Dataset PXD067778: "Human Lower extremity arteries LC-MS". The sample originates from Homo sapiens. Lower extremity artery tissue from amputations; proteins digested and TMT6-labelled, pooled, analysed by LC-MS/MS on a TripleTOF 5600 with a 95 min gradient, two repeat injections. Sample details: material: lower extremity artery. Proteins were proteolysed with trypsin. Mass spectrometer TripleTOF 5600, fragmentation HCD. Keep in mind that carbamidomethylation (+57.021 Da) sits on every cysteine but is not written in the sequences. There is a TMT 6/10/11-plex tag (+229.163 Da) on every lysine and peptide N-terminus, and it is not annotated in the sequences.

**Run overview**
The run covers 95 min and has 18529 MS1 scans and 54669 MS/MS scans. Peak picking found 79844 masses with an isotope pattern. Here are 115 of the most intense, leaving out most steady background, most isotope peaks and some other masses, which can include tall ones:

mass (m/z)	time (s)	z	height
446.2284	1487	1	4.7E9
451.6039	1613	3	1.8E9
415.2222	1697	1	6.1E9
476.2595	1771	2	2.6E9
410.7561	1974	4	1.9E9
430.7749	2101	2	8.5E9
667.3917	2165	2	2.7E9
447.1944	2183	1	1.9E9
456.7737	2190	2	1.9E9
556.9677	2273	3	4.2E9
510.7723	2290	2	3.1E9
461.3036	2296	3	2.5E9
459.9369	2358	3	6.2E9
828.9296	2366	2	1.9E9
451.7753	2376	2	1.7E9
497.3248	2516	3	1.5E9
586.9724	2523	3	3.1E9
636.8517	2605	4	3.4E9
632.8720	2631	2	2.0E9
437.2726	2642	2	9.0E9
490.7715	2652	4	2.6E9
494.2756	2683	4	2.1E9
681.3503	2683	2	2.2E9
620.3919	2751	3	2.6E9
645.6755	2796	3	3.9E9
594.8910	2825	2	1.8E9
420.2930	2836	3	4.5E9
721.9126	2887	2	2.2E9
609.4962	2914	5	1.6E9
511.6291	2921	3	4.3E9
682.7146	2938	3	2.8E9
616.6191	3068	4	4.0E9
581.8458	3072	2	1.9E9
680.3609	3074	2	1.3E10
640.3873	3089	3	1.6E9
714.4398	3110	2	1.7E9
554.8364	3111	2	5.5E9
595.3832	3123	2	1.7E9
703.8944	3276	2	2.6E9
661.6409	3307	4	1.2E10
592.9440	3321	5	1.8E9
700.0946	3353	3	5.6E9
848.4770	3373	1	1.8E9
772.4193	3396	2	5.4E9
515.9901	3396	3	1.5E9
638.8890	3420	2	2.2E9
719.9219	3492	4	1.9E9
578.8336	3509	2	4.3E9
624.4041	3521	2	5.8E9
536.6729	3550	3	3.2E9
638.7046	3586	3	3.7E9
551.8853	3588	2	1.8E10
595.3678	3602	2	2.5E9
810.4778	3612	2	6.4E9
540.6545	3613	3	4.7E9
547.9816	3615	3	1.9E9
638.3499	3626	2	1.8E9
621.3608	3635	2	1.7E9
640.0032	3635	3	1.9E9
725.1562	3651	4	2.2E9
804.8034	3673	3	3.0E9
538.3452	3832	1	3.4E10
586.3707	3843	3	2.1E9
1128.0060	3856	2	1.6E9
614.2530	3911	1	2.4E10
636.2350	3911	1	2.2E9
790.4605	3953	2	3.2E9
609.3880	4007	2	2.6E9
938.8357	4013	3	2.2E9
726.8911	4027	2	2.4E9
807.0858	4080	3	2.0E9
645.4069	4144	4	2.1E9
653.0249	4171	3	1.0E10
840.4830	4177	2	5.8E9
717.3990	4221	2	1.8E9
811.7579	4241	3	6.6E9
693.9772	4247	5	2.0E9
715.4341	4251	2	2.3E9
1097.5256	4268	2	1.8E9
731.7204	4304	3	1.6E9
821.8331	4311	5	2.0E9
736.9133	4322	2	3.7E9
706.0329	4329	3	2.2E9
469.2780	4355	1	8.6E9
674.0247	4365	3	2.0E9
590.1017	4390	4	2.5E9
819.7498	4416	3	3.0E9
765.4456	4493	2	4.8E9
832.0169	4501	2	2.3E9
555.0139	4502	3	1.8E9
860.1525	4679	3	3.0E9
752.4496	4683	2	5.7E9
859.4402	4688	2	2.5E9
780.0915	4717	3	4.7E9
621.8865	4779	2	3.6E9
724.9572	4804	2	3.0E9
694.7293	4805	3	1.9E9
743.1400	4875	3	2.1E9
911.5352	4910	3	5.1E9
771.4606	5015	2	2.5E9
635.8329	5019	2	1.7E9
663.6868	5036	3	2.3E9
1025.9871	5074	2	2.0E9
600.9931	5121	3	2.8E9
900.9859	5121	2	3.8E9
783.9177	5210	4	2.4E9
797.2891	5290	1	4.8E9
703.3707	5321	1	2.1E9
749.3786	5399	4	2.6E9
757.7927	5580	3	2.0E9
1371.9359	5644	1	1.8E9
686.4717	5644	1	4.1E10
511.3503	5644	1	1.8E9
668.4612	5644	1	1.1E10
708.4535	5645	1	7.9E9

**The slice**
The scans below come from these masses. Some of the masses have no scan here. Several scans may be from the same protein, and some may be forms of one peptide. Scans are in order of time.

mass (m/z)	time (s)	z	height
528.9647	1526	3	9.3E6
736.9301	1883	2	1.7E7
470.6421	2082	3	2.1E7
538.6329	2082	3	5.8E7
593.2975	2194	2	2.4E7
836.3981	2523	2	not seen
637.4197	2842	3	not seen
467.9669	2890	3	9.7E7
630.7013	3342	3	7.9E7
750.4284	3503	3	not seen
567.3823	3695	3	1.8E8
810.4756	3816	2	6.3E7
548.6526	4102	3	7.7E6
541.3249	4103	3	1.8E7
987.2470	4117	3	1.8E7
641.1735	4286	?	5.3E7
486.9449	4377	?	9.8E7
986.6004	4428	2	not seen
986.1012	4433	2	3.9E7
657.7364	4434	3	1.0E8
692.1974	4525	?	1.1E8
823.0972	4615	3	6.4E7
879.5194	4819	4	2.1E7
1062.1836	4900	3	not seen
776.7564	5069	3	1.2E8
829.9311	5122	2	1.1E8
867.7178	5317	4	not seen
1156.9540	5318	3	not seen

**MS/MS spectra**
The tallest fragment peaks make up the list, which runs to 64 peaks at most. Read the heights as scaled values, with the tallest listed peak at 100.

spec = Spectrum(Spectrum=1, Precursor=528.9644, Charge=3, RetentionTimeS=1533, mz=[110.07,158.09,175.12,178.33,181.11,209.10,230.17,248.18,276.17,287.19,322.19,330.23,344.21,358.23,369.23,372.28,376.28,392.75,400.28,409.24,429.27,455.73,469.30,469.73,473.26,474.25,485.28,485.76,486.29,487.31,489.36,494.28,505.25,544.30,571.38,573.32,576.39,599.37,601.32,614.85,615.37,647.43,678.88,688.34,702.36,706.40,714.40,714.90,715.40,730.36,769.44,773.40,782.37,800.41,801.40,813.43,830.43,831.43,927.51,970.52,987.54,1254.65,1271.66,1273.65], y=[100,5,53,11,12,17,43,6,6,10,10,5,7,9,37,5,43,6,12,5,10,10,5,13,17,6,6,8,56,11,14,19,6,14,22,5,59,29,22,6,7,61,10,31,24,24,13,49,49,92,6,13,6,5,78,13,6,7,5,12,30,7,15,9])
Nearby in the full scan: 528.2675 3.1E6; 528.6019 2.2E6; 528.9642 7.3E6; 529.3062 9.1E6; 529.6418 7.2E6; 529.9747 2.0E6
Labelled peaks: 376.28 -> y1, 489.36 -> y2, 576.39 -> y3, 647.43 -> y4, 392.75 -> y5^2, 344.21 -> b1, 473.26 -> b2, 544.30 -> b3, 601.32 -> b4, 730.36 -> b5, 801.40 -> b6, 469.73 -> b7^2, 505.25 -> b8^2, 702.36 -> a5, 773.40 -> a6, 181.11 -> AH-CO internal, 209.10 -> AH internal, 110.07 -> H immonium, 230.17 -> tag ion
Proposed sequence: NEAGEAHASIK
Match confidence: confident
Lower-ranked matches: none
Source protein: Myosin-binding protein C, slow-type (MYBPC1, Q00872)

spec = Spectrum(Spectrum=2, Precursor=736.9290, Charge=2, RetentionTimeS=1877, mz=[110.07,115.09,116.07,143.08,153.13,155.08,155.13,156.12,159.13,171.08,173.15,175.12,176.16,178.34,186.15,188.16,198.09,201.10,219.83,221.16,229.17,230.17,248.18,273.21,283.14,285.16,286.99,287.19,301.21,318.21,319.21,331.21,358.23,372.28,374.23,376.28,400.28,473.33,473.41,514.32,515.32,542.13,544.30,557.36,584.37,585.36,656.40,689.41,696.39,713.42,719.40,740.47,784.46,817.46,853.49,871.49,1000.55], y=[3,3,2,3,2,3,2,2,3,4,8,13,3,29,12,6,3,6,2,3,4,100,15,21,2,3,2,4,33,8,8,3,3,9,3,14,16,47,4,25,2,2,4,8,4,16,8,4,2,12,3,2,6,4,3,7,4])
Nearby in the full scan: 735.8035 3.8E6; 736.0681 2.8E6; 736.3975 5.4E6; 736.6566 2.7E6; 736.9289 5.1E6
Labelled peaks: 376.28 -> y1, 473.33 -> y2, 689.41 -> y4, 817.46 -> y6, 301.21 -> b1, 400.28 -> b2, 514.32 -> b3, 585.36 -> b4, 656.40 -> b5, 713.42 -> b6, 784.46 -> b7, 871.49 -> b8, 584.37 -> y3-H2O, 696.39 -> b6-NH3, 273.21 -> a1, 372.28 -> a2, 557.36 -> a4, 115.09 -> AA-CO internal, 143.08 -> AA internal, 285.16 -> VNA internal, 230.17 -> tag ion
Proposed sequence: AVNAAGASEPK
Match confidence: confident
Lower-ranked matches: none
Source protein: Myosin-binding protein C, slow-type (MYBPC1, Q00872)

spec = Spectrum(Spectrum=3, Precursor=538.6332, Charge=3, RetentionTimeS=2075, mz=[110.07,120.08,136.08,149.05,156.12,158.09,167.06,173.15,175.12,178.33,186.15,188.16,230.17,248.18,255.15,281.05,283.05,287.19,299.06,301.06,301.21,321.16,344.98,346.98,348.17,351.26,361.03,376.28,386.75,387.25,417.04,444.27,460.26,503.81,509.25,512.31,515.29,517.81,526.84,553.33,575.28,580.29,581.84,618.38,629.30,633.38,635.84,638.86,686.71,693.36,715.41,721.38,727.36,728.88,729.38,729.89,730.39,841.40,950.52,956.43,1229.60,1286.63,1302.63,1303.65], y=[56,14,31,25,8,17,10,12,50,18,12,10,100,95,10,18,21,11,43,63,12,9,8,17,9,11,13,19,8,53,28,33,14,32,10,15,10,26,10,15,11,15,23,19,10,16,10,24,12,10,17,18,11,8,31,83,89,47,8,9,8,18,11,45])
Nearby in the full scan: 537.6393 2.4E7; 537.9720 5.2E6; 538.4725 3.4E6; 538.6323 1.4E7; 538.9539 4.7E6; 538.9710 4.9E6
Labelled peaks: 175.12 -> y1, 509.25 -> y4, 580.29 -> y5, 727.36 -> y6, 841.40 -> y7, 956.43 -> y8, 301.21 -> b1, 387.25 -> b3^2, 444.27 -> b4^2, 517.81 -> b5^2, 553.33 -> b6^2, 581.84 -> b7^2, 638.86 -> b8^2, 158.09 -> y1-NH3, 321.16 -> y2-NH3, 120.08 -> F immonium, 136.08 -> Y immonium, 230.17 -> tag ion
Proposed sequence: AKDNFAGNYR
Match confidence: confident
Lower-ranked matches: none
Source protein: Myosin-binding protein C, slow-type (MYBPC1, Q00872)

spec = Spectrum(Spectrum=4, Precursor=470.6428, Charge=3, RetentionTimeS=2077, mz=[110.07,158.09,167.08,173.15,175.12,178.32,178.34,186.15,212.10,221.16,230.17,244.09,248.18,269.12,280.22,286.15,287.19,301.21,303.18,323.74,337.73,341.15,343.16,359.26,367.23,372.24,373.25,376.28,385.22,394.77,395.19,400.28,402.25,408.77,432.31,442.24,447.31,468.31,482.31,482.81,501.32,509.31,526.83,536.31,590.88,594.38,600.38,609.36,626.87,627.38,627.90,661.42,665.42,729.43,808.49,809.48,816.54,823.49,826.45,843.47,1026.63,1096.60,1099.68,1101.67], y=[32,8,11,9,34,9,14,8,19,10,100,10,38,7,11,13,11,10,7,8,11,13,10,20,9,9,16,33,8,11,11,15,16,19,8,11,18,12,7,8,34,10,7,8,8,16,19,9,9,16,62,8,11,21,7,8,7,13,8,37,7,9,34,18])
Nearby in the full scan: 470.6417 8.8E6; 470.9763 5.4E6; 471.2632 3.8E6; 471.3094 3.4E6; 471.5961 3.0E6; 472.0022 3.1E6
Labelled peaks: 376.28 -> y1, 447.31 -> y2, 594.38 -> y3, 665.42 -> y4, 823.49 -> y6, 337.73 -> b2^2, 373.25 -> b3^2, 816.54 -> b4, 408.77 -> b4^2, 482.31 -> b5^2, 230.17 -> tag ion, 482.81 -> b5^2 iso1
Proposed sequence: KSAAFAK
Match confidence: confident
Lower-ranked matches: none
Source protein: Myosin-binding protein C, slow-type (MYBPC1, Q00872)

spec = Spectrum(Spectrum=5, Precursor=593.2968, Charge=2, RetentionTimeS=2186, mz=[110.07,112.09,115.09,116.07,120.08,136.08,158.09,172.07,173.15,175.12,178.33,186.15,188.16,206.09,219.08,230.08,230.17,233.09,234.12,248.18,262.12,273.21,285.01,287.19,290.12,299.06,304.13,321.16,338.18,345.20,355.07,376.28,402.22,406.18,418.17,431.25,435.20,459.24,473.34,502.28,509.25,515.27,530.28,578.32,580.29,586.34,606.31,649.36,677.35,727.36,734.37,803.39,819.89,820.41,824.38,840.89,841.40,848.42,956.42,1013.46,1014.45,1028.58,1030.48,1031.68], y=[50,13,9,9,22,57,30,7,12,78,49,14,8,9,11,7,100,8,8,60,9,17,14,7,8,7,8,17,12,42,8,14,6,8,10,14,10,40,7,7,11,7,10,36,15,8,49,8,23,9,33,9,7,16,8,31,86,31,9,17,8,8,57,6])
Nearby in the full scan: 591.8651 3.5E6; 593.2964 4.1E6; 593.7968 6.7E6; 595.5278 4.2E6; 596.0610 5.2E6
Compared with scan 3, the neutral mass is about 428.30 Da lighter. Recurring here: that scan's y1, y4, y5, y6 and y7.
Labelled peaks: 175.12 -> y1, 338.18 -> y2, 509.25 -> y4, 580.29 -> y5, 727.36 -> y6, 841.40 -> y7, 345.20 -> b1, 459.24 -> b2, 606.31 -> b3, 677.35 -> b4, 734.37 -> b5, 848.42 -> b6, 158.09 -> y1-NH3, 321.16 -> y2-NH3, 435.20 -> y3-NH3, 824.38 -> y7-NH3, 431.25 -> a2, 578.32 -> a3, 649.36 -> a4, 172.07 -> GN internal, 234.12 -> NF-CO internal, 262.12 -> NF internal, 406.18 -> AGNY internal, 112.09 -> R-NH3 immonium, 120.08 -> F immonium, 136.08 -> Y immonium, 230.17 -> tag ion
Proposed sequence: DNFAGNYR
Match confidence: confident
Lower-ranked matches: none
Source protein: Myosin-binding protein C, slow-type (MYBPC1, Q00872)

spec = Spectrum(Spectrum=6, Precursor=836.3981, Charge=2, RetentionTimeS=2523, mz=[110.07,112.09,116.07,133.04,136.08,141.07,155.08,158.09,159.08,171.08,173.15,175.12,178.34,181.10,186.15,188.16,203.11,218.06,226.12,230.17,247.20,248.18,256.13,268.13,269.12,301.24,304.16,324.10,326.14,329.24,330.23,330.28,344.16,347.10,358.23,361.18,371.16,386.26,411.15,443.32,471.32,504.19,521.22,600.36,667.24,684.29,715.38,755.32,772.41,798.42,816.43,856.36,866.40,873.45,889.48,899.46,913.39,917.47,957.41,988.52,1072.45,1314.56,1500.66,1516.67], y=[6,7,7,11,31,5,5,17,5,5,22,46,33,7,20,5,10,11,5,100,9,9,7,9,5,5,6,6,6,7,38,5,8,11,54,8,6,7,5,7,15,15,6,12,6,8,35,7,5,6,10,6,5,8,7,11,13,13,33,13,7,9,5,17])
Labelled peaks: 175.12 -> y1, 304.16 -> y2, 361.18 -> y3, 521.22 -> y4, 684.29 -> y5, 755.32 -> y6, 856.36 -> y7, 957.41 -> y8, 1072.45 -> y9, 1314.56 -> y11, 358.23 -> b1, 471.32 -> b2, 600.36 -> b3, 715.38 -> b4, 816.43 -> b5, 917.47 -> b6, 988.52 -> b7, 158.09 -> y1-NH3, 344.16 -> y3-NH3, 504.19 -> y4-NH3, 667.24 -> y5-NH3, 798.42 -> b5-H2O, 899.46 -> b6-H2O, 330.23 -> a1, 443.32 -> a2, 218.06 -> CG internal, 324.10 -> YC internal, 347.10 -> CGE internal, 112.09 -> R-NH3 immonium, 133.04 -> C(cam) immonium, 136.08 -> Y immonium, 230.17 -> tag ion
Proposed sequence: QLEDTTAYCGER
Match confidence: confident
Lower-ranked matches: none
Source protein: Myosin-binding protein C, slow-type (MYBPC1, Q00872)

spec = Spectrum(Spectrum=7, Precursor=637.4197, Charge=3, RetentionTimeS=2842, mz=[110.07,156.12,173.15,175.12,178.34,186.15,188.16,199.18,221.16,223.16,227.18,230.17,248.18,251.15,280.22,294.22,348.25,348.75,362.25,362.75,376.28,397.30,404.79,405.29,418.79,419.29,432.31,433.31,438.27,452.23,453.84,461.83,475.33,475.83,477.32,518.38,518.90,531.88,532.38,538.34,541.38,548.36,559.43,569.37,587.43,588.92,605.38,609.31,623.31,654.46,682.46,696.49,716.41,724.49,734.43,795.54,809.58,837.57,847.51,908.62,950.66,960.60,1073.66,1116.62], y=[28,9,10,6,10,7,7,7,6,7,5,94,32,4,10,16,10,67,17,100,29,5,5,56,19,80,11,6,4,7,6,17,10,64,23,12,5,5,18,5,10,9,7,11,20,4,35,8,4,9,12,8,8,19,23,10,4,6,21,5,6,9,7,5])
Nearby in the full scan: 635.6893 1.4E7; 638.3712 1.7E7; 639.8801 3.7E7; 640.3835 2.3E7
Labelled peaks: 376.28 -> y1, 477.32 -> y2, 548.36 -> y3, 605.38 -> y4, 734.43 -> y5, 847.51 -> y6, 960.60 -> y7, 587.43 -> b1, 294.22 -> b1^2, 724.49 -> b2, 362.75 -> b2^2, 837.57 -> b3, 419.29 -> b3^2, 950.66 -> b4, 475.83 -> b4^2, 532.38 -> b5^2, 588.92 -> b6^2, 716.41 -> y5-H2O, 559.43 -> a1, 696.49 -> a2, 809.58 -> a3, 199.18 -> IL-CO internal, 223.16 -> HI-CO internal, 227.18 -> IL internal, 251.15 -> HI internal, 110.07 -> H immonium, 230.17 -> tag ion
Proposed sequence: KHILIIEGATK
Match confidence: confident
Lower-ranked matches: none
Source protein: Myosin-binding protein C, slow-type (MYBPC1, Q00872)

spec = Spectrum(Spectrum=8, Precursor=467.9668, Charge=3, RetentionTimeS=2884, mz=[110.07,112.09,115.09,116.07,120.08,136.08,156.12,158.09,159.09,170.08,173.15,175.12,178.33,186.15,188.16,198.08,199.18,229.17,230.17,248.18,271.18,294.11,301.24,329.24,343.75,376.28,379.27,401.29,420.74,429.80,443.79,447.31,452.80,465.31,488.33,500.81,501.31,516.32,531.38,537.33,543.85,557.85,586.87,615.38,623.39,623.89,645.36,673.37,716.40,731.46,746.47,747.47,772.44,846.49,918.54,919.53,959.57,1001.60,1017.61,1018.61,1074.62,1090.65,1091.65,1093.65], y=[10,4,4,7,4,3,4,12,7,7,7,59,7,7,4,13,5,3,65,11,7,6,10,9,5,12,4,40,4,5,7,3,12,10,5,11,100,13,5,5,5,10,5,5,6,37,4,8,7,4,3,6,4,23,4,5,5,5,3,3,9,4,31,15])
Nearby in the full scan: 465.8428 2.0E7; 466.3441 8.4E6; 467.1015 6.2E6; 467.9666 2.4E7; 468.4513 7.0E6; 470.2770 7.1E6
Labelled peaks: 175.12 -> y1, 401.29 -> y3, 516.32 -> y4, 645.36 -> y5, 716.40 -> y6, 537.33 -> y7^2, 329.24 -> b1, 343.75 -> b2^2, 379.27 -> b3^2, 443.79 -> b4^2, 1001.60 -> b5, 501.31 -> b5^2, 557.85 -> b6^2, 158.09 -> y1-NH3, 271.18 -> y2-NH3, 301.24 -> a1, 673.37 -> KAED internal, 112.09 -> R-NH3 immonium, 230.17 -> tag ion
Proposed sequence: VKAEDLLR
Match confidence: confident
Lower-ranked matches: none
Source protein: Myosin-binding protein C, slow-type (MYBPC1, Q00872)

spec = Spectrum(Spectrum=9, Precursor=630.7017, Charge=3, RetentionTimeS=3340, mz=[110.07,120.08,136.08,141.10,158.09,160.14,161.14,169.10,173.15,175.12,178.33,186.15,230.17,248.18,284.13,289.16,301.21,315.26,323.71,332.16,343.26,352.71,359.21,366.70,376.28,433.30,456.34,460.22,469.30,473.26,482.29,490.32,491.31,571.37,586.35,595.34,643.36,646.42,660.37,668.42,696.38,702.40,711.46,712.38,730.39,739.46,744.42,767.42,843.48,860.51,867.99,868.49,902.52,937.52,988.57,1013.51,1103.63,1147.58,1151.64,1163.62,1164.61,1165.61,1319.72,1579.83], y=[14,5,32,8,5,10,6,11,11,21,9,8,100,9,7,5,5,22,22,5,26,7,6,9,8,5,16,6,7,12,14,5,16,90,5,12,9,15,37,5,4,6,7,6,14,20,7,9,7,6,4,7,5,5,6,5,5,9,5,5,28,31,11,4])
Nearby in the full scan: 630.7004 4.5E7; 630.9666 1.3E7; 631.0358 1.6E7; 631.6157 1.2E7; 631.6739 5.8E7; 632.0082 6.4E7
Labelled peaks: 175.12 -> y1, 289.16 -> y3, 646.42 -> y4, 323.71 -> y4^2, 988.57 -> y7, 1151.64 -> y8, 1319.72 -> y10, 660.37 -> y10^2, 343.26 -> b1, 456.34 -> b2, 571.37 -> b3, 668.42 -> b4, 739.46 -> b5, 902.52 -> b6, 158.09 -> y1-NH3, 744.42 -> y5-NH3, 843.48 -> y6-NH3, 315.26 -> a1, 711.46 -> a5, 141.10 -> PA-CO internal, 169.10 -> PA internal, 284.13 -> DPA internal, 332.16 -> PAY internal, 460.22 -> PAYQ internal, 136.08 -> Y immonium, 230.17 -> tag ion
Proposed sequence: ILDPAYQVDKGGR
Match confidence: confident
Lower-ranked matches: none
Source protein: Myosin-binding protein C, slow-type (MYBPC1, Q00872)
Likely also present: QDLGSPEGIAVDHLGR/3 at m/z 631.68, with 473.26 -> b2, 482.29 -> y4, 643.36 -> b4, 696.38 -> y6, 730.39 -> b5, 767.42 -> y7, 937.52 -> y9, 1013.51 -> b8, 1163.62 -> y11

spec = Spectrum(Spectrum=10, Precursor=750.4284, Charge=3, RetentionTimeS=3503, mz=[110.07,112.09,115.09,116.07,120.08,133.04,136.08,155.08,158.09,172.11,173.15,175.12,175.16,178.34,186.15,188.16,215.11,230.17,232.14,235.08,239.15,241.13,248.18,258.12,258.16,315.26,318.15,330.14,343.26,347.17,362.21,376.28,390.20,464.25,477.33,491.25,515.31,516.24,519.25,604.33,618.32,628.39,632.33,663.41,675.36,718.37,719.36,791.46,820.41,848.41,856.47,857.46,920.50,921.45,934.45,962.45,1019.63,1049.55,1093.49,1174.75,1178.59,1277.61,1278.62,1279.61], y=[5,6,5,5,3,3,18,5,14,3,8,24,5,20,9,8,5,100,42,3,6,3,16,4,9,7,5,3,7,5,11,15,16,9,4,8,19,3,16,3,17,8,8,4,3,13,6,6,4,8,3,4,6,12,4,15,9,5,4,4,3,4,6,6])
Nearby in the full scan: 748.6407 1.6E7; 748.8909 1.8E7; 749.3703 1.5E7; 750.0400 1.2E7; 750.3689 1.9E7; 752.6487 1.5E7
Labelled peaks: 376.28 -> y1, 477.33 -> y2, 663.41 -> y3, 1174.75 -> y6, 390.20 -> b1, 519.25 -> b2, 632.33 -> b3, 719.36 -> b4, 848.41 -> b5, 962.45 -> b6, 362.21 -> a1, 491.25 -> a2, 604.33 -> a3, 820.41 -> a5, 934.45 -> a6, 133.04 -> C(cam) immonium, 230.17 -> tag ion
Proposed sequence: CEISENIPGKWTK
Match confidence: confident
Lower-ranked matches: none
Source protein: Myosin-binding protein C, slow-type (MYBPC1, Q00872)
Likely also present: LGDLYEEEM(ox)R/2 at m/z 750.37, with 175.12 -> y1, 515.31 -> b3, 628.39 -> b4, 791.46 -> b5, 920.50 -> b6, 1049.55 -> b7, 1178.59 -> b8

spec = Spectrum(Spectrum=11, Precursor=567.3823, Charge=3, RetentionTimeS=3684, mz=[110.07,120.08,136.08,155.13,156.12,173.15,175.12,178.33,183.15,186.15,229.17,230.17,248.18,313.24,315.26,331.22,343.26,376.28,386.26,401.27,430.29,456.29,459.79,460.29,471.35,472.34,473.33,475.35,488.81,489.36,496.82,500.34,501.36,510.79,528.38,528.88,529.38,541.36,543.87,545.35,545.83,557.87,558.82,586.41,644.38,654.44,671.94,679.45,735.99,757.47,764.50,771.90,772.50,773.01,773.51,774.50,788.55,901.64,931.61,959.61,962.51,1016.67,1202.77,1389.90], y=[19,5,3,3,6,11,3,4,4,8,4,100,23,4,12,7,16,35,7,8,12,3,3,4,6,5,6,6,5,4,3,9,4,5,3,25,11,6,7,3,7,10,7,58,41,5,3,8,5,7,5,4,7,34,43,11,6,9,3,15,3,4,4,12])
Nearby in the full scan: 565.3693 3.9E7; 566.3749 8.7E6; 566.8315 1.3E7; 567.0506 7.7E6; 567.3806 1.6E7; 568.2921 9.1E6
Labelled peaks: 376.28 -> y1, 489.36 -> y2, 586.41 -> y3, 472.34 -> y4^2, 528.88 -> y5^2, 679.45 -> y8^2, 343.26 -> b1, 430.29 -> b2, 644.38 -> b4, 757.47 -> b5, 557.87 -> b6^2, 471.35 -> y2-H2O, 315.26 -> a1, 230.17 -> tag ion
Proposed sequence: LSVDLKPLK
Match confidence: confident
Lower-ranked matches: none
Source protein: Myosin-binding protein C, slow-type (MYBPC1, Q00872)

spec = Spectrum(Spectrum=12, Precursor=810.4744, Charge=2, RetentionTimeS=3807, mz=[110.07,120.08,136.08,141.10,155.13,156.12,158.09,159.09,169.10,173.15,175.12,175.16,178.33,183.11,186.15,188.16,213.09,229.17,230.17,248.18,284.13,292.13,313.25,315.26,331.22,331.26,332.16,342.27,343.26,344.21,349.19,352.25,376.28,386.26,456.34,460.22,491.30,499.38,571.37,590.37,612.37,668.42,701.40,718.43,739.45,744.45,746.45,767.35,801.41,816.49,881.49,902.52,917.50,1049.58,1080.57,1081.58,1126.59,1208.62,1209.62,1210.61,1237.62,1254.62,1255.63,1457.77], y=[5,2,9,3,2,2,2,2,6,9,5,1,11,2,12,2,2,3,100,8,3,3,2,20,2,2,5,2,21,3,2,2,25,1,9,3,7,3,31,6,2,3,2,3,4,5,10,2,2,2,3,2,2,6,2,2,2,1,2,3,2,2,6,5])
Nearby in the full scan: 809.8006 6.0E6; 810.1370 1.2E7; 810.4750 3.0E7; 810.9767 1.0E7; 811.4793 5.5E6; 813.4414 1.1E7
Compared with scan 9, this peptide measures about 270.15 Da lighter. Shared peaks include that scan's b1, b2, b3, b4, b5 and b6. Moved by the same mass: that scan's y4 to 376.28 (y1 here), y7 to 718.43 (y4 here), y8 to 881.49 (y5 here), y10 to 1049.58 (y7 here).
Labelled peaks: 376.28 -> y1, 491.30 -> y2, 590.37 -> y3, 718.43 -> y4, 881.49 -> y5, 1049.58 -> y7, 343.26 -> b1, 456.34 -> b2, 571.37 -> b3, 668.42 -> b4, 739.45 -> b5, 902.52 -> b6, 701.40 -> y4-NH3, 315.26 -> a1, 284.13 -> DPA internal, 332.16 -> PAY internal, 460.22 -> PAYQ internal, 136.08 -> Y immonium, 230.17 -> tag ion
Proposed sequence: ILDPAYQVDK
Match confidence: confident
Lower-ranked matches: none
Source protein: Myosin-binding protein C, slow-type (MYBPC1, Q00872)

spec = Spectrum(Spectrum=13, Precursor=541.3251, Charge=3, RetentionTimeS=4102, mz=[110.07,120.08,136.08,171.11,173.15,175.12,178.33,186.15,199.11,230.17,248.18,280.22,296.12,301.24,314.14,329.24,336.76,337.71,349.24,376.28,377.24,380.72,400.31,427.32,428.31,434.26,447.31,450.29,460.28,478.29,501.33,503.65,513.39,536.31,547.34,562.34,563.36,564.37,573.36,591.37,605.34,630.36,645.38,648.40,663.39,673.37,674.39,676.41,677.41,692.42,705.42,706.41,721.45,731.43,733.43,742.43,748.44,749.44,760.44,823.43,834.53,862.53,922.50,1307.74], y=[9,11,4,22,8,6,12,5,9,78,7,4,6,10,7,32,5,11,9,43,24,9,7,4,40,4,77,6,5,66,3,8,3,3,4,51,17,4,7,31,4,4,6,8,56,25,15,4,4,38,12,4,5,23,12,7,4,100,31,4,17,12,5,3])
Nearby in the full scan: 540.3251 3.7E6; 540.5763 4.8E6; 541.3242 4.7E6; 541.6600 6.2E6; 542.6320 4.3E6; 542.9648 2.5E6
Labelled peaks: 376.28 -> y1, 447.31 -> y2, 562.34 -> y3, 663.39 -> y4, 760.44 -> y5, 380.72 -> y5^2, 377.24 -> b1, 478.29 -> b2, 591.37 -> b3, 692.42 -> b4, 749.44 -> b5, 862.53 -> b6, 645.38 -> y4-H2O, 742.43 -> y5-H2O, 460.28 -> b2-H2O, 573.36 -> b3-H2O, 731.43 -> b5-H2O, 349.24 -> a1, 450.29 -> a2, 721.45 -> a5, 834.53 -> a6, 171.11 -> GL internal, 199.11 -> PT internal, 296.12 -> PTD-H2O internal, 314.14 -> PTD internal, 120.08 -> F immonium, 230.17 -> tag ion
Proposed sequence: FTITGLPTDAK
Match confidence: confident
Lower-ranked matches: none
Source protein: Myosin-binding protein C, slow-type (MYBPC1, Q00872)

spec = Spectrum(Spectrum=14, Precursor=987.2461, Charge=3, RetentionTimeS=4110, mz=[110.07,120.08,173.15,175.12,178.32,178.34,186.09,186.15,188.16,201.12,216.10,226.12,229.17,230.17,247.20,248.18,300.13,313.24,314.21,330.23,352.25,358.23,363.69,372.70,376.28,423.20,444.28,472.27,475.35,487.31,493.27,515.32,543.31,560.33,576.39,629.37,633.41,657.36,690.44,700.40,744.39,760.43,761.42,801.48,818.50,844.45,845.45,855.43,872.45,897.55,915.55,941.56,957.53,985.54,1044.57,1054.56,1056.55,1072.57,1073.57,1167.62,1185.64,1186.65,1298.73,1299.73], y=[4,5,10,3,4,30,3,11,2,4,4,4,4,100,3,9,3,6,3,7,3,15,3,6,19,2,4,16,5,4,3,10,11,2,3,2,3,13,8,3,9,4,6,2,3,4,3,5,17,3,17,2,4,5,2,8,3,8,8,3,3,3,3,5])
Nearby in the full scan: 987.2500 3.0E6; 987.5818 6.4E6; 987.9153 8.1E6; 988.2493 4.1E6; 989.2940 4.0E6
Labelled peaks: 376.28 -> y1, 475.35 -> y2, 576.39 -> y3, 633.41 -> y4, 690.44 -> y5, 818.50 -> y6, 915.55 -> y7, 358.23 -> b1, 472.27 -> b2, 543.31 -> b3, 657.36 -> b4, 744.39 -> b5, 872.45 -> b6, 985.54 -> b7, 1072.57 -> b8, 1185.64 -> b9, 1298.73 -> b10, 801.48 -> y6-NH3, 897.55 -> y7-H2O, 855.43 -> b6-NH3, 1054.56 -> b8-H2O, 1167.62 -> b9-H2O, 330.23 -> a1, 444.28 -> a2, 515.32 -> a3, 844.45 -> a6, 1044.57 -> a8, 186.09 -> NA internal, 201.12 -> LS internal, 216.10 -> SQ internal, 226.12 -> PQ internal, 300.13 -> NAN internal, 314.21 -> LSI internal, 487.31 -> EK internal, 120.08 -> F immonium, 230.17 -> tag ion, 1073.57 -> b8 iso1, 1186.65 -> b9 iso1
Proposed sequence: QNANSQLSILFIEKPQGGTVK
Match confidence: confident
Lower-ranked matches: none
Source protein: Myosin-binding protein C, slow-type (MYBPC1, Q00872)

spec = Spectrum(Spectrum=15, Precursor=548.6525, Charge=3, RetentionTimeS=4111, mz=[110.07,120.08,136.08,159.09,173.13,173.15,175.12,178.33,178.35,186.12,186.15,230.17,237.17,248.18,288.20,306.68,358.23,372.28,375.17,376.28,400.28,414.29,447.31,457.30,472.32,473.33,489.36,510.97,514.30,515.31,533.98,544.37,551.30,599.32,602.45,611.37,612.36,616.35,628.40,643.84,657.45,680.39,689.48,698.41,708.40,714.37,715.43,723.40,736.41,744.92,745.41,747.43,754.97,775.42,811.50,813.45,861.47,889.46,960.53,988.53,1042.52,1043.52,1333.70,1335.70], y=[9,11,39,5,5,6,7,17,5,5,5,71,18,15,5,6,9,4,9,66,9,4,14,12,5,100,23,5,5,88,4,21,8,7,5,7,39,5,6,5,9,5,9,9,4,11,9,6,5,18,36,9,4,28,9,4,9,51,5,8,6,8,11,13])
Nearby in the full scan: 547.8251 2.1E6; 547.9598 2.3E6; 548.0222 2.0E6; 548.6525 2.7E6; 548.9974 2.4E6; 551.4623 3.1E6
Labelled peaks: nothing assigned
Proposed sequence: unknown

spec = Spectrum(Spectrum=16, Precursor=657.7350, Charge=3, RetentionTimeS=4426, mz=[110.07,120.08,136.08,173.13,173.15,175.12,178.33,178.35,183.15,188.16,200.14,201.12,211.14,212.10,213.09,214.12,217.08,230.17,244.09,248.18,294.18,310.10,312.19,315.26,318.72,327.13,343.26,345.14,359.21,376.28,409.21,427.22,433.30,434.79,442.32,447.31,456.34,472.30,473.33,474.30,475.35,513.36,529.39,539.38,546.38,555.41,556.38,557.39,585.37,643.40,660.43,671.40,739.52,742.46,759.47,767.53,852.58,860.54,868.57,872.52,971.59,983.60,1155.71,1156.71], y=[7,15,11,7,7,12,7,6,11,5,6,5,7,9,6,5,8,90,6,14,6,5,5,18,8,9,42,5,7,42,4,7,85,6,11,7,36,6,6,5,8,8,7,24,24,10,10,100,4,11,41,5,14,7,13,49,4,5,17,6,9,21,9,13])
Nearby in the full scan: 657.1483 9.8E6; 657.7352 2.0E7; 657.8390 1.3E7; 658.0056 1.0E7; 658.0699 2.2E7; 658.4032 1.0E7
Labelled peaks: 376.28 -> y1, 433.30 -> y2, 546.38 -> y3, 660.43 -> y4, 860.54 -> y6, 343.26 -> b1, 456.34 -> b2, 557.39 -> b3, 767.53 -> b5, 868.57 -> b6, 983.60 -> b7, 643.40 -> y4-NH3, 539.38 -> b3-H2O, 315.26 -> a1, 529.39 -> a3, 173.13 -> TV-CO internal, 183.15 -> PL-CO internal, 201.12 -> TV internal, 211.14 -> PL internal, 214.12 -> VN internal, 217.08 -> TD internal, 244.09 -> DQ internal, 294.18 -> LTP-H2O internal, 312.19 -> LTP internal, 327.13 -> TDQ-H2O internal, 345.14 -> TDQ internal, 427.22 -> PLTD internal, 230.17 -> tag ion
Proposed sequence: ILTPLTDQTVNLGK
Match confidence: confident
Lower-ranked matches: none
Source protein: Myosin-binding protein C, slow-type (MYBPC1, Q00872)

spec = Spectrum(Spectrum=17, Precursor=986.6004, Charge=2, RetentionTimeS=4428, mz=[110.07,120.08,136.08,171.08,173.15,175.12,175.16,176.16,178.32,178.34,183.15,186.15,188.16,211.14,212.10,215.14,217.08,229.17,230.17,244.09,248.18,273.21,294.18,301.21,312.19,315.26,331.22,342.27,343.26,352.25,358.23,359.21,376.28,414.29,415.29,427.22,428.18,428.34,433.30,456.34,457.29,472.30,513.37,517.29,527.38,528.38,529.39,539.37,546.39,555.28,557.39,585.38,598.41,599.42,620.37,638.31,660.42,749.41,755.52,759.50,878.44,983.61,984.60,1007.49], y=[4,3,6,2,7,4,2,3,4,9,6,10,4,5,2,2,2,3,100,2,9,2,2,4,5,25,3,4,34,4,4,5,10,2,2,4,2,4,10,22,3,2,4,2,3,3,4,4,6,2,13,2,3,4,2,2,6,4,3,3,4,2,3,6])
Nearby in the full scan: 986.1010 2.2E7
Labelled peaks: 376.28 -> y1, 433.30 -> y2, 546.39 -> y3, 660.42 -> y4, 759.50 -> y5, 343.26 -> b1, 456.34 -> b2, 557.39 -> b3, 415.29 -> y2-H2O, 539.37 -> b3-H2O, 315.26 -> a1, 428.34 -> a2, 529.39 -> a3, 294.18 -> LTP-H2O internal, 312.19 -> LTP internal, 427.22 -> PLTD internal, 555.28 -> PLTDQ internal, 230.17 -> tag ion
Proposed sequence: ILTPLTDQTVNLGK as its M+1 isotope
Match confidence: confident
Lower-ranked matches: none
Source protein: Myosin-binding protein C, slow-type (MYBPC1, Q00872)

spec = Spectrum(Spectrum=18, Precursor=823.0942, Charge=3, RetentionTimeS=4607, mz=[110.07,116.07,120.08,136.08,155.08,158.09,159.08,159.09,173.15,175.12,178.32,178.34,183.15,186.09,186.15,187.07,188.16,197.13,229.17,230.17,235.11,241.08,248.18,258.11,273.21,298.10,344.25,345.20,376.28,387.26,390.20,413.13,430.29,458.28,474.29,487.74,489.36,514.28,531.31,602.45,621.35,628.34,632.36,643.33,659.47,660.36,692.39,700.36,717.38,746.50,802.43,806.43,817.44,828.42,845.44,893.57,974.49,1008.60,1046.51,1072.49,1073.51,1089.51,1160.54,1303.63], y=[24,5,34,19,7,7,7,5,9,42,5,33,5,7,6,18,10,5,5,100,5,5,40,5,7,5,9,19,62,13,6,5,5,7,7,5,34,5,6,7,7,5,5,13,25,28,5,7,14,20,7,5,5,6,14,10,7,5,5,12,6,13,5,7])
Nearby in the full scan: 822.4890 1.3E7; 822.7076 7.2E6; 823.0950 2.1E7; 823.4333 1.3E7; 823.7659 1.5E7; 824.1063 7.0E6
Labelled peaks: 376.28 -> y1, 489.36 -> y2, 602.45 -> y3, 659.47 -> y4, 746.50 -> y5, 893.57 -> y6, 1008.60 -> y7, 387.26 -> b1, 474.29 -> b2, 531.31 -> b3, 660.36 -> b4, 717.38 -> b5, 845.44 -> b6, 974.49 -> b7, 487.74 -> b7^2, 1089.51 -> b8, 1160.54 -> b9, 1046.51 -> b18^2, 514.28 -> b3-NH3, 643.33 -> b4-NH3, 700.36 -> b5-NH3, 828.42 -> b6-NH3, 1072.49 -> b8-NH3, 817.44 -> a6, 158.09 -> GQ-CO internal, 159.08 -> GE-CO internal, 186.09 -> GQ internal, 187.07 -> GE internal, 235.11 -> FS internal, 258.11 -> QE internal, 120.08 -> F immonium, 230.17 -> tag ion
Proposed sequence: R(cit)SGEGQEDAGELDFSGLLK
Match confidence: fairly confident
Lower-ranked matches: none
Source protein: Myosin-binding protein C, slow-type (MYBPC1, Q00872)

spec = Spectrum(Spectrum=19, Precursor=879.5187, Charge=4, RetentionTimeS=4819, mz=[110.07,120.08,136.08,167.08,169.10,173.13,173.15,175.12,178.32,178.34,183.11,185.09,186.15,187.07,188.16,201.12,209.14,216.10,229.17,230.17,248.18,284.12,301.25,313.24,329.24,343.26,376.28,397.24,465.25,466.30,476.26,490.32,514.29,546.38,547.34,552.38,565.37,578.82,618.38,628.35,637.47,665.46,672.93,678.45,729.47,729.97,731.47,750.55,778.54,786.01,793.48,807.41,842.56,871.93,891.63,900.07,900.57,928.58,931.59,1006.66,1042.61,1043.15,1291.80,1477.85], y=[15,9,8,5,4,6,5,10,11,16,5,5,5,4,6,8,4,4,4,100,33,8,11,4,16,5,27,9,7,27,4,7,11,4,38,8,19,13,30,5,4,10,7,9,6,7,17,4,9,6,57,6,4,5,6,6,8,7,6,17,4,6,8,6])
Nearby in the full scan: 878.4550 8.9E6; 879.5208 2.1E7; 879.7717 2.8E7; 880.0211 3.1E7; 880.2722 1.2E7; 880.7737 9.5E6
Labelled peaks: 376.28 -> y1, 490.32 -> y2, 547.34 -> y3, 618.38 -> y4, 731.47 -> y5, 931.59 -> y7, 329.24 -> b1, 466.30 -> b2, 565.37 -> b3, 678.45 -> b4, 793.48 -> b5, 397.24 -> b5^2, 672.93 -> b8^2, 729.47 -> b9^2, 786.01 -> b10^2, 842.56 -> b11^2, 900.07 -> b12^2, 928.58 -> b13^2, 301.25 -> a1, 173.13 -> TV-CO internal, 183.11 -> TV-H2O internal, 187.07 -> DA internal, 201.12 -> TV internal, 216.10 -> NT internal, 465.25 -> HVID internal, 552.38 -> PPK internal, 665.46 -> PPKI internal, 778.54 -> PPKII internal, 891.63 -> PPKIIL internal, 110.07 -> H immonium, 230.17 -> tag ion, 729.97 -> b9^2 iso1
Proposed sequence: VHVIDPPKIILDGLDADNTVTVIAGNK
Match confidence: confident
Lower-ranked matches: none
Source protein: Myosin-binding protein C, slow-type (MYBPC1, Q00872)

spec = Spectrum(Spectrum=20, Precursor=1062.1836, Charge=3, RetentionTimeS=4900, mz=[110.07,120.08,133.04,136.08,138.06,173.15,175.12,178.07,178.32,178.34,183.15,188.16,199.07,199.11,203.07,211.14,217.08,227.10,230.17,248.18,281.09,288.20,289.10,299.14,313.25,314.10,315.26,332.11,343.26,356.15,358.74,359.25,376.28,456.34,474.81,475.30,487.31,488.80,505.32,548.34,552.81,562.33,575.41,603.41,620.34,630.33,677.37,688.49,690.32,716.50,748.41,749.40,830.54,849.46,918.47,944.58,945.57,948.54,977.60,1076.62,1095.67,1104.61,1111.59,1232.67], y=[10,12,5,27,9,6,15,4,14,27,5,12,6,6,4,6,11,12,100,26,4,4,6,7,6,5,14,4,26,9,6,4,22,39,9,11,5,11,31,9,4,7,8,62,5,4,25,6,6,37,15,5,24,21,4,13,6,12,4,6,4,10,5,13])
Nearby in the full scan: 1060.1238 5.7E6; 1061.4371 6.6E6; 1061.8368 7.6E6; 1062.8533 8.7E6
Labelled peaks: 376.28 -> y1, 505.32 -> y2, 677.37 -> y4, 748.41 -> y5, 849.46 -> y6, 948.54 -> y7, 1111.59 -> y8, 343.26 -> b1, 456.34 -> b2, 603.41 -> b3, 716.50 -> b4, 830.54 -> b5, 944.58 -> b6, 1104.61 -> b7, 1232.67 -> b8, 359.25 -> y1-NH3, 487.31 -> y2-H2O, 315.26 -> a1, 575.41 -> a3, 1076.62 -> a7, 199.07 -> TD-H2O internal, 203.07 -> DS internal, 217.08 -> TD internal, 289.10 -> CQ internal, 314.10 -> TDD-H2O internal, 332.11 -> TDD internal, 120.08 -> F immonium, 133.04 -> C(cam) immonium, 136.08 -> Y immonium, 230.17 -> tag ion
Proposed sequence: ILFINNCQMTDDSEYYVTAGDEK
Match confidence: confident
Lower-ranked matches: none
Source protein: Myosin-binding protein C, slow-type (MYBPC1, Q00872)

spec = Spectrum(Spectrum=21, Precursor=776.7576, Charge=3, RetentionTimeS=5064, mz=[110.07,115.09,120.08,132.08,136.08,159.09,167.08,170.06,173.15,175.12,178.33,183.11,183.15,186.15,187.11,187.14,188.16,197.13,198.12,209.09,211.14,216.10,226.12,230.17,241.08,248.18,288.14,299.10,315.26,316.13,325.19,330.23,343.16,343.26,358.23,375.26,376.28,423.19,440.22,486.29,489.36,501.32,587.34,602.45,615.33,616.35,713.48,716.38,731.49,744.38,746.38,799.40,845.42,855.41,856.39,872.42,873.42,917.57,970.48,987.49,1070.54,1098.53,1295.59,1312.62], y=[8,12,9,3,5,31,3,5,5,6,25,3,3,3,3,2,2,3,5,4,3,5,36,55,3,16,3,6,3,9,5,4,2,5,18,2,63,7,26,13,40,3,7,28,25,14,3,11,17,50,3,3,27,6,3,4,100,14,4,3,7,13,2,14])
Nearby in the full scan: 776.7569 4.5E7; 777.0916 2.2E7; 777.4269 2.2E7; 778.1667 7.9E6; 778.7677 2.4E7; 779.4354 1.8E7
Labelled peaks: 376.28 -> y1, 489.36 -> y2, 602.45 -> y3, 731.49 -> y4, 917.57 -> y5, 358.23 -> b1, 486.29 -> b2, 615.33 -> b3, 744.38 -> b4, 873.42 -> b5, 970.48 -> b6, 1098.53 -> b7, 1312.62 -> b9, 713.48 -> y4-H2O, 855.41 -> b5-H2O, 856.39 -> b5-NH3, 1295.59 -> b9-NH3, 330.23 -> a1, 587.34 -> a3, 716.38 -> a4, 845.42 -> a5, 1070.54 -> a7, 198.12 -> PQ-CO internal, 226.12 -> PQ internal, 288.14 -> WE-CO internal, 316.13 -> WE internal, 325.19 -> PQV internal, 343.16 -> QVD internal, 440.22 -> PQVD internal, 159.09 -> W immonium, 230.17 -> tag ion
Proposed sequence: QQEEEPQVDVWELLK
Match confidence: confident
Lower-ranked matches: none
Source protein: Myosin-binding protein C, slow-type (MYBPC1, Q00872)

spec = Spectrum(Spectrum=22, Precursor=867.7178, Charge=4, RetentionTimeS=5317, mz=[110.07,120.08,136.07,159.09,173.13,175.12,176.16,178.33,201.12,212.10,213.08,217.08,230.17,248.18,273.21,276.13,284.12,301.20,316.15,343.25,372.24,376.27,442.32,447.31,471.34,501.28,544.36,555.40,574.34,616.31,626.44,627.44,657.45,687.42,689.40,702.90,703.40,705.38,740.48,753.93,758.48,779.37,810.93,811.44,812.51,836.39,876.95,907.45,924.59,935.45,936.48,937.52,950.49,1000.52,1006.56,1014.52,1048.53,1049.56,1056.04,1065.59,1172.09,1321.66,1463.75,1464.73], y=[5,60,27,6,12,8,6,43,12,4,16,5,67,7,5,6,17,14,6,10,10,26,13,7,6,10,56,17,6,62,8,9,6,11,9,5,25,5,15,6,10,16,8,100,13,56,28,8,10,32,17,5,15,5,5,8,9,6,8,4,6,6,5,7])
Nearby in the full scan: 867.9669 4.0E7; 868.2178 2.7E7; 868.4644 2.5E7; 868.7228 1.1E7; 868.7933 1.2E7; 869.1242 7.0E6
Labelled peaks: 376.27 -> y1, 447.31 -> y2, 544.36 -> y3, 657.45 -> y4, 758.48 -> y5, 343.25 -> b1, 442.32 -> b2, 555.40 -> b3, 626.44 -> b4, 740.48 -> b5, 924.59 -> b7, 284.12 -> APD internal, 120.08 -> F immonium, 136.07 -> Y immonium, 230.17 -> tag ion
Proposed sequence: LVIANALTEDEGDYVFAPDAYNVTLPAK
Match confidence: fairly confident
Lower-ranked matches: none
Source protein: Myosin-binding protein C, slow-type (MYBPC1, Q00872)

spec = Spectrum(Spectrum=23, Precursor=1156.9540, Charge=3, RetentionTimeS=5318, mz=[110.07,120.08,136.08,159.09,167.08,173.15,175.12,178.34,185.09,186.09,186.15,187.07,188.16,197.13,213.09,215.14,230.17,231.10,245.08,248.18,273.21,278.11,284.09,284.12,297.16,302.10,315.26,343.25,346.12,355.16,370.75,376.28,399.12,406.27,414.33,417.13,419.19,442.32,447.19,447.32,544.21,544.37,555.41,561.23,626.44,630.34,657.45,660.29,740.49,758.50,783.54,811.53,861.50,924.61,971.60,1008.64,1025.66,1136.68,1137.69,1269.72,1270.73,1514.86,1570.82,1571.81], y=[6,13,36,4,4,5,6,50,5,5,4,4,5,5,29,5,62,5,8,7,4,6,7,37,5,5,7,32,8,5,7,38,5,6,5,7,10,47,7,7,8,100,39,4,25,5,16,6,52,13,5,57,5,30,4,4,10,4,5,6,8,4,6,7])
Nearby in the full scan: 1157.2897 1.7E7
Labelled peaks: 376.28 -> y1, 447.32 -> y2, 544.37 -> y3, 657.45 -> y4, 758.50 -> y5, 343.25 -> b1, 442.32 -> b2, 555.41 -> b3, 626.44 -> b4, 740.49 -> b5, 811.53 -> b6, 924.61 -> b7, 1025.66 -> b8, 1269.72 -> b10, 1570.82 -> b13, 370.75 -> y5-H2O^2, 315.26 -> a1, 414.33 -> a2, 185.09 -> PD-CO internal, 186.09 -> AN internal, 187.07 -> EG internal, 197.13 -> LT-H2O internal, 213.09 -> PD internal, 215.14 -> LT internal, 231.10 -> TE internal, 245.08 -> ED internal, 278.11 -> YN internal, 284.09 -> DEG-H2O internal, 284.12 -> APD internal, 302.10 -> DEG internal, 346.12 -> TED internal, 355.16 -> APDA internal, 417.13 -> DEGD internal, 447.19 -> PDAY internal, 561.23 -> PDAYN internal, 120.08 -> F immonium, 136.08 -> Y immonium, 230.17 -> tag ion, 1270.73 -> b10 iso1, 1571.81 -> b13 iso1
Proposed sequence: LVIANALTEDEGDYVFAPDAYNVTLPAK as its M+1 isotope
Match confidence: confident
Lower-ranked matches: none
Source protein: Myosin-binding protein C, slow-type (MYBPC1, Q00872)

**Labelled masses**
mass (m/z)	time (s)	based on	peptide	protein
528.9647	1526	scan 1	NEAGEAHASIK	MYBPC1
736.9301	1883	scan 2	AVNAAGASEPK	MYBPC1
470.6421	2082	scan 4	KSAAFAK	MYBPC1
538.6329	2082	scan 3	AKDNFAGNYR	MYBPC1
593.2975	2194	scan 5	DNFAGNYR	MYBPC1
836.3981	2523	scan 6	QLEDTTAYCGER	MYBPC1
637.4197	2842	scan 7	KHILIIEGATK	MYBPC1
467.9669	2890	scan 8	VKAEDLLR	MYBPC1
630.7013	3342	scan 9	ILDPAYQVDKGGR	MYBPC1
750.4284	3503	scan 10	CEISENIPGKWTK	MYBPC1
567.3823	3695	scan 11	LSVDLKPLK	MYBPC1
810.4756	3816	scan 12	ILDPAYQVDK	MYBPC1
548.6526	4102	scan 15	unlabelled	-
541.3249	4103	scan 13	FTITGLPTDAK	MYBPC1
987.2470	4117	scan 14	QNANSQLSILFIEKPQGGTVK	MYBPC1
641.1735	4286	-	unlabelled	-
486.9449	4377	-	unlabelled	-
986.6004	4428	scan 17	ILTPLTDQTVNLGK as its M+1 isotope	MYBPC1
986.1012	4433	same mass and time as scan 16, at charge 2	ILTPLTDQTVNLGK	MYBPC1
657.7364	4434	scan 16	ILTPLTDQTVNLGK	MYBPC1
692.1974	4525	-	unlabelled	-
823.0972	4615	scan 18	R(cit)SGEGQEDAGELDFSGLLK	MYBPC1
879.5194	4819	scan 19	VHVIDPPKIILDGLDADNTVTVIAGNK	MYBPC1
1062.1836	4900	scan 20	ILFINNCQMTDDSEYYVTAGDEK	MYBPC1
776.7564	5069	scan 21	QQEEEPQVDVWELLK	MYBPC1
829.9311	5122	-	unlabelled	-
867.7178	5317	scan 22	LVIANALTEDEGDYVFAPDAYNVTLPAK	MYBPC1
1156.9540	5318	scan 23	LVIANALTEDEGDYVFAPDAYNVTLPAK as its M+1 isotope	MYBPC1

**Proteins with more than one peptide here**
- Scans 1, 2, 3, 4, 5, 6, 7, 8, 9, 10, 11, 12, 13, 14, 16, 17, 18, 19, 20, 21, 22 and 23: 20 peptides of Myosin-binding protein C, slow-type (MYBPC1, Q00872). These scans cover residues 50-70, 81-88, 132-141, 177-195, 201-215, 250-269, 308-330, 347-358, 397-407, 426-448, 454-466, 488-542, 603-613, 795-805 and 812-822 of its 1141 residues.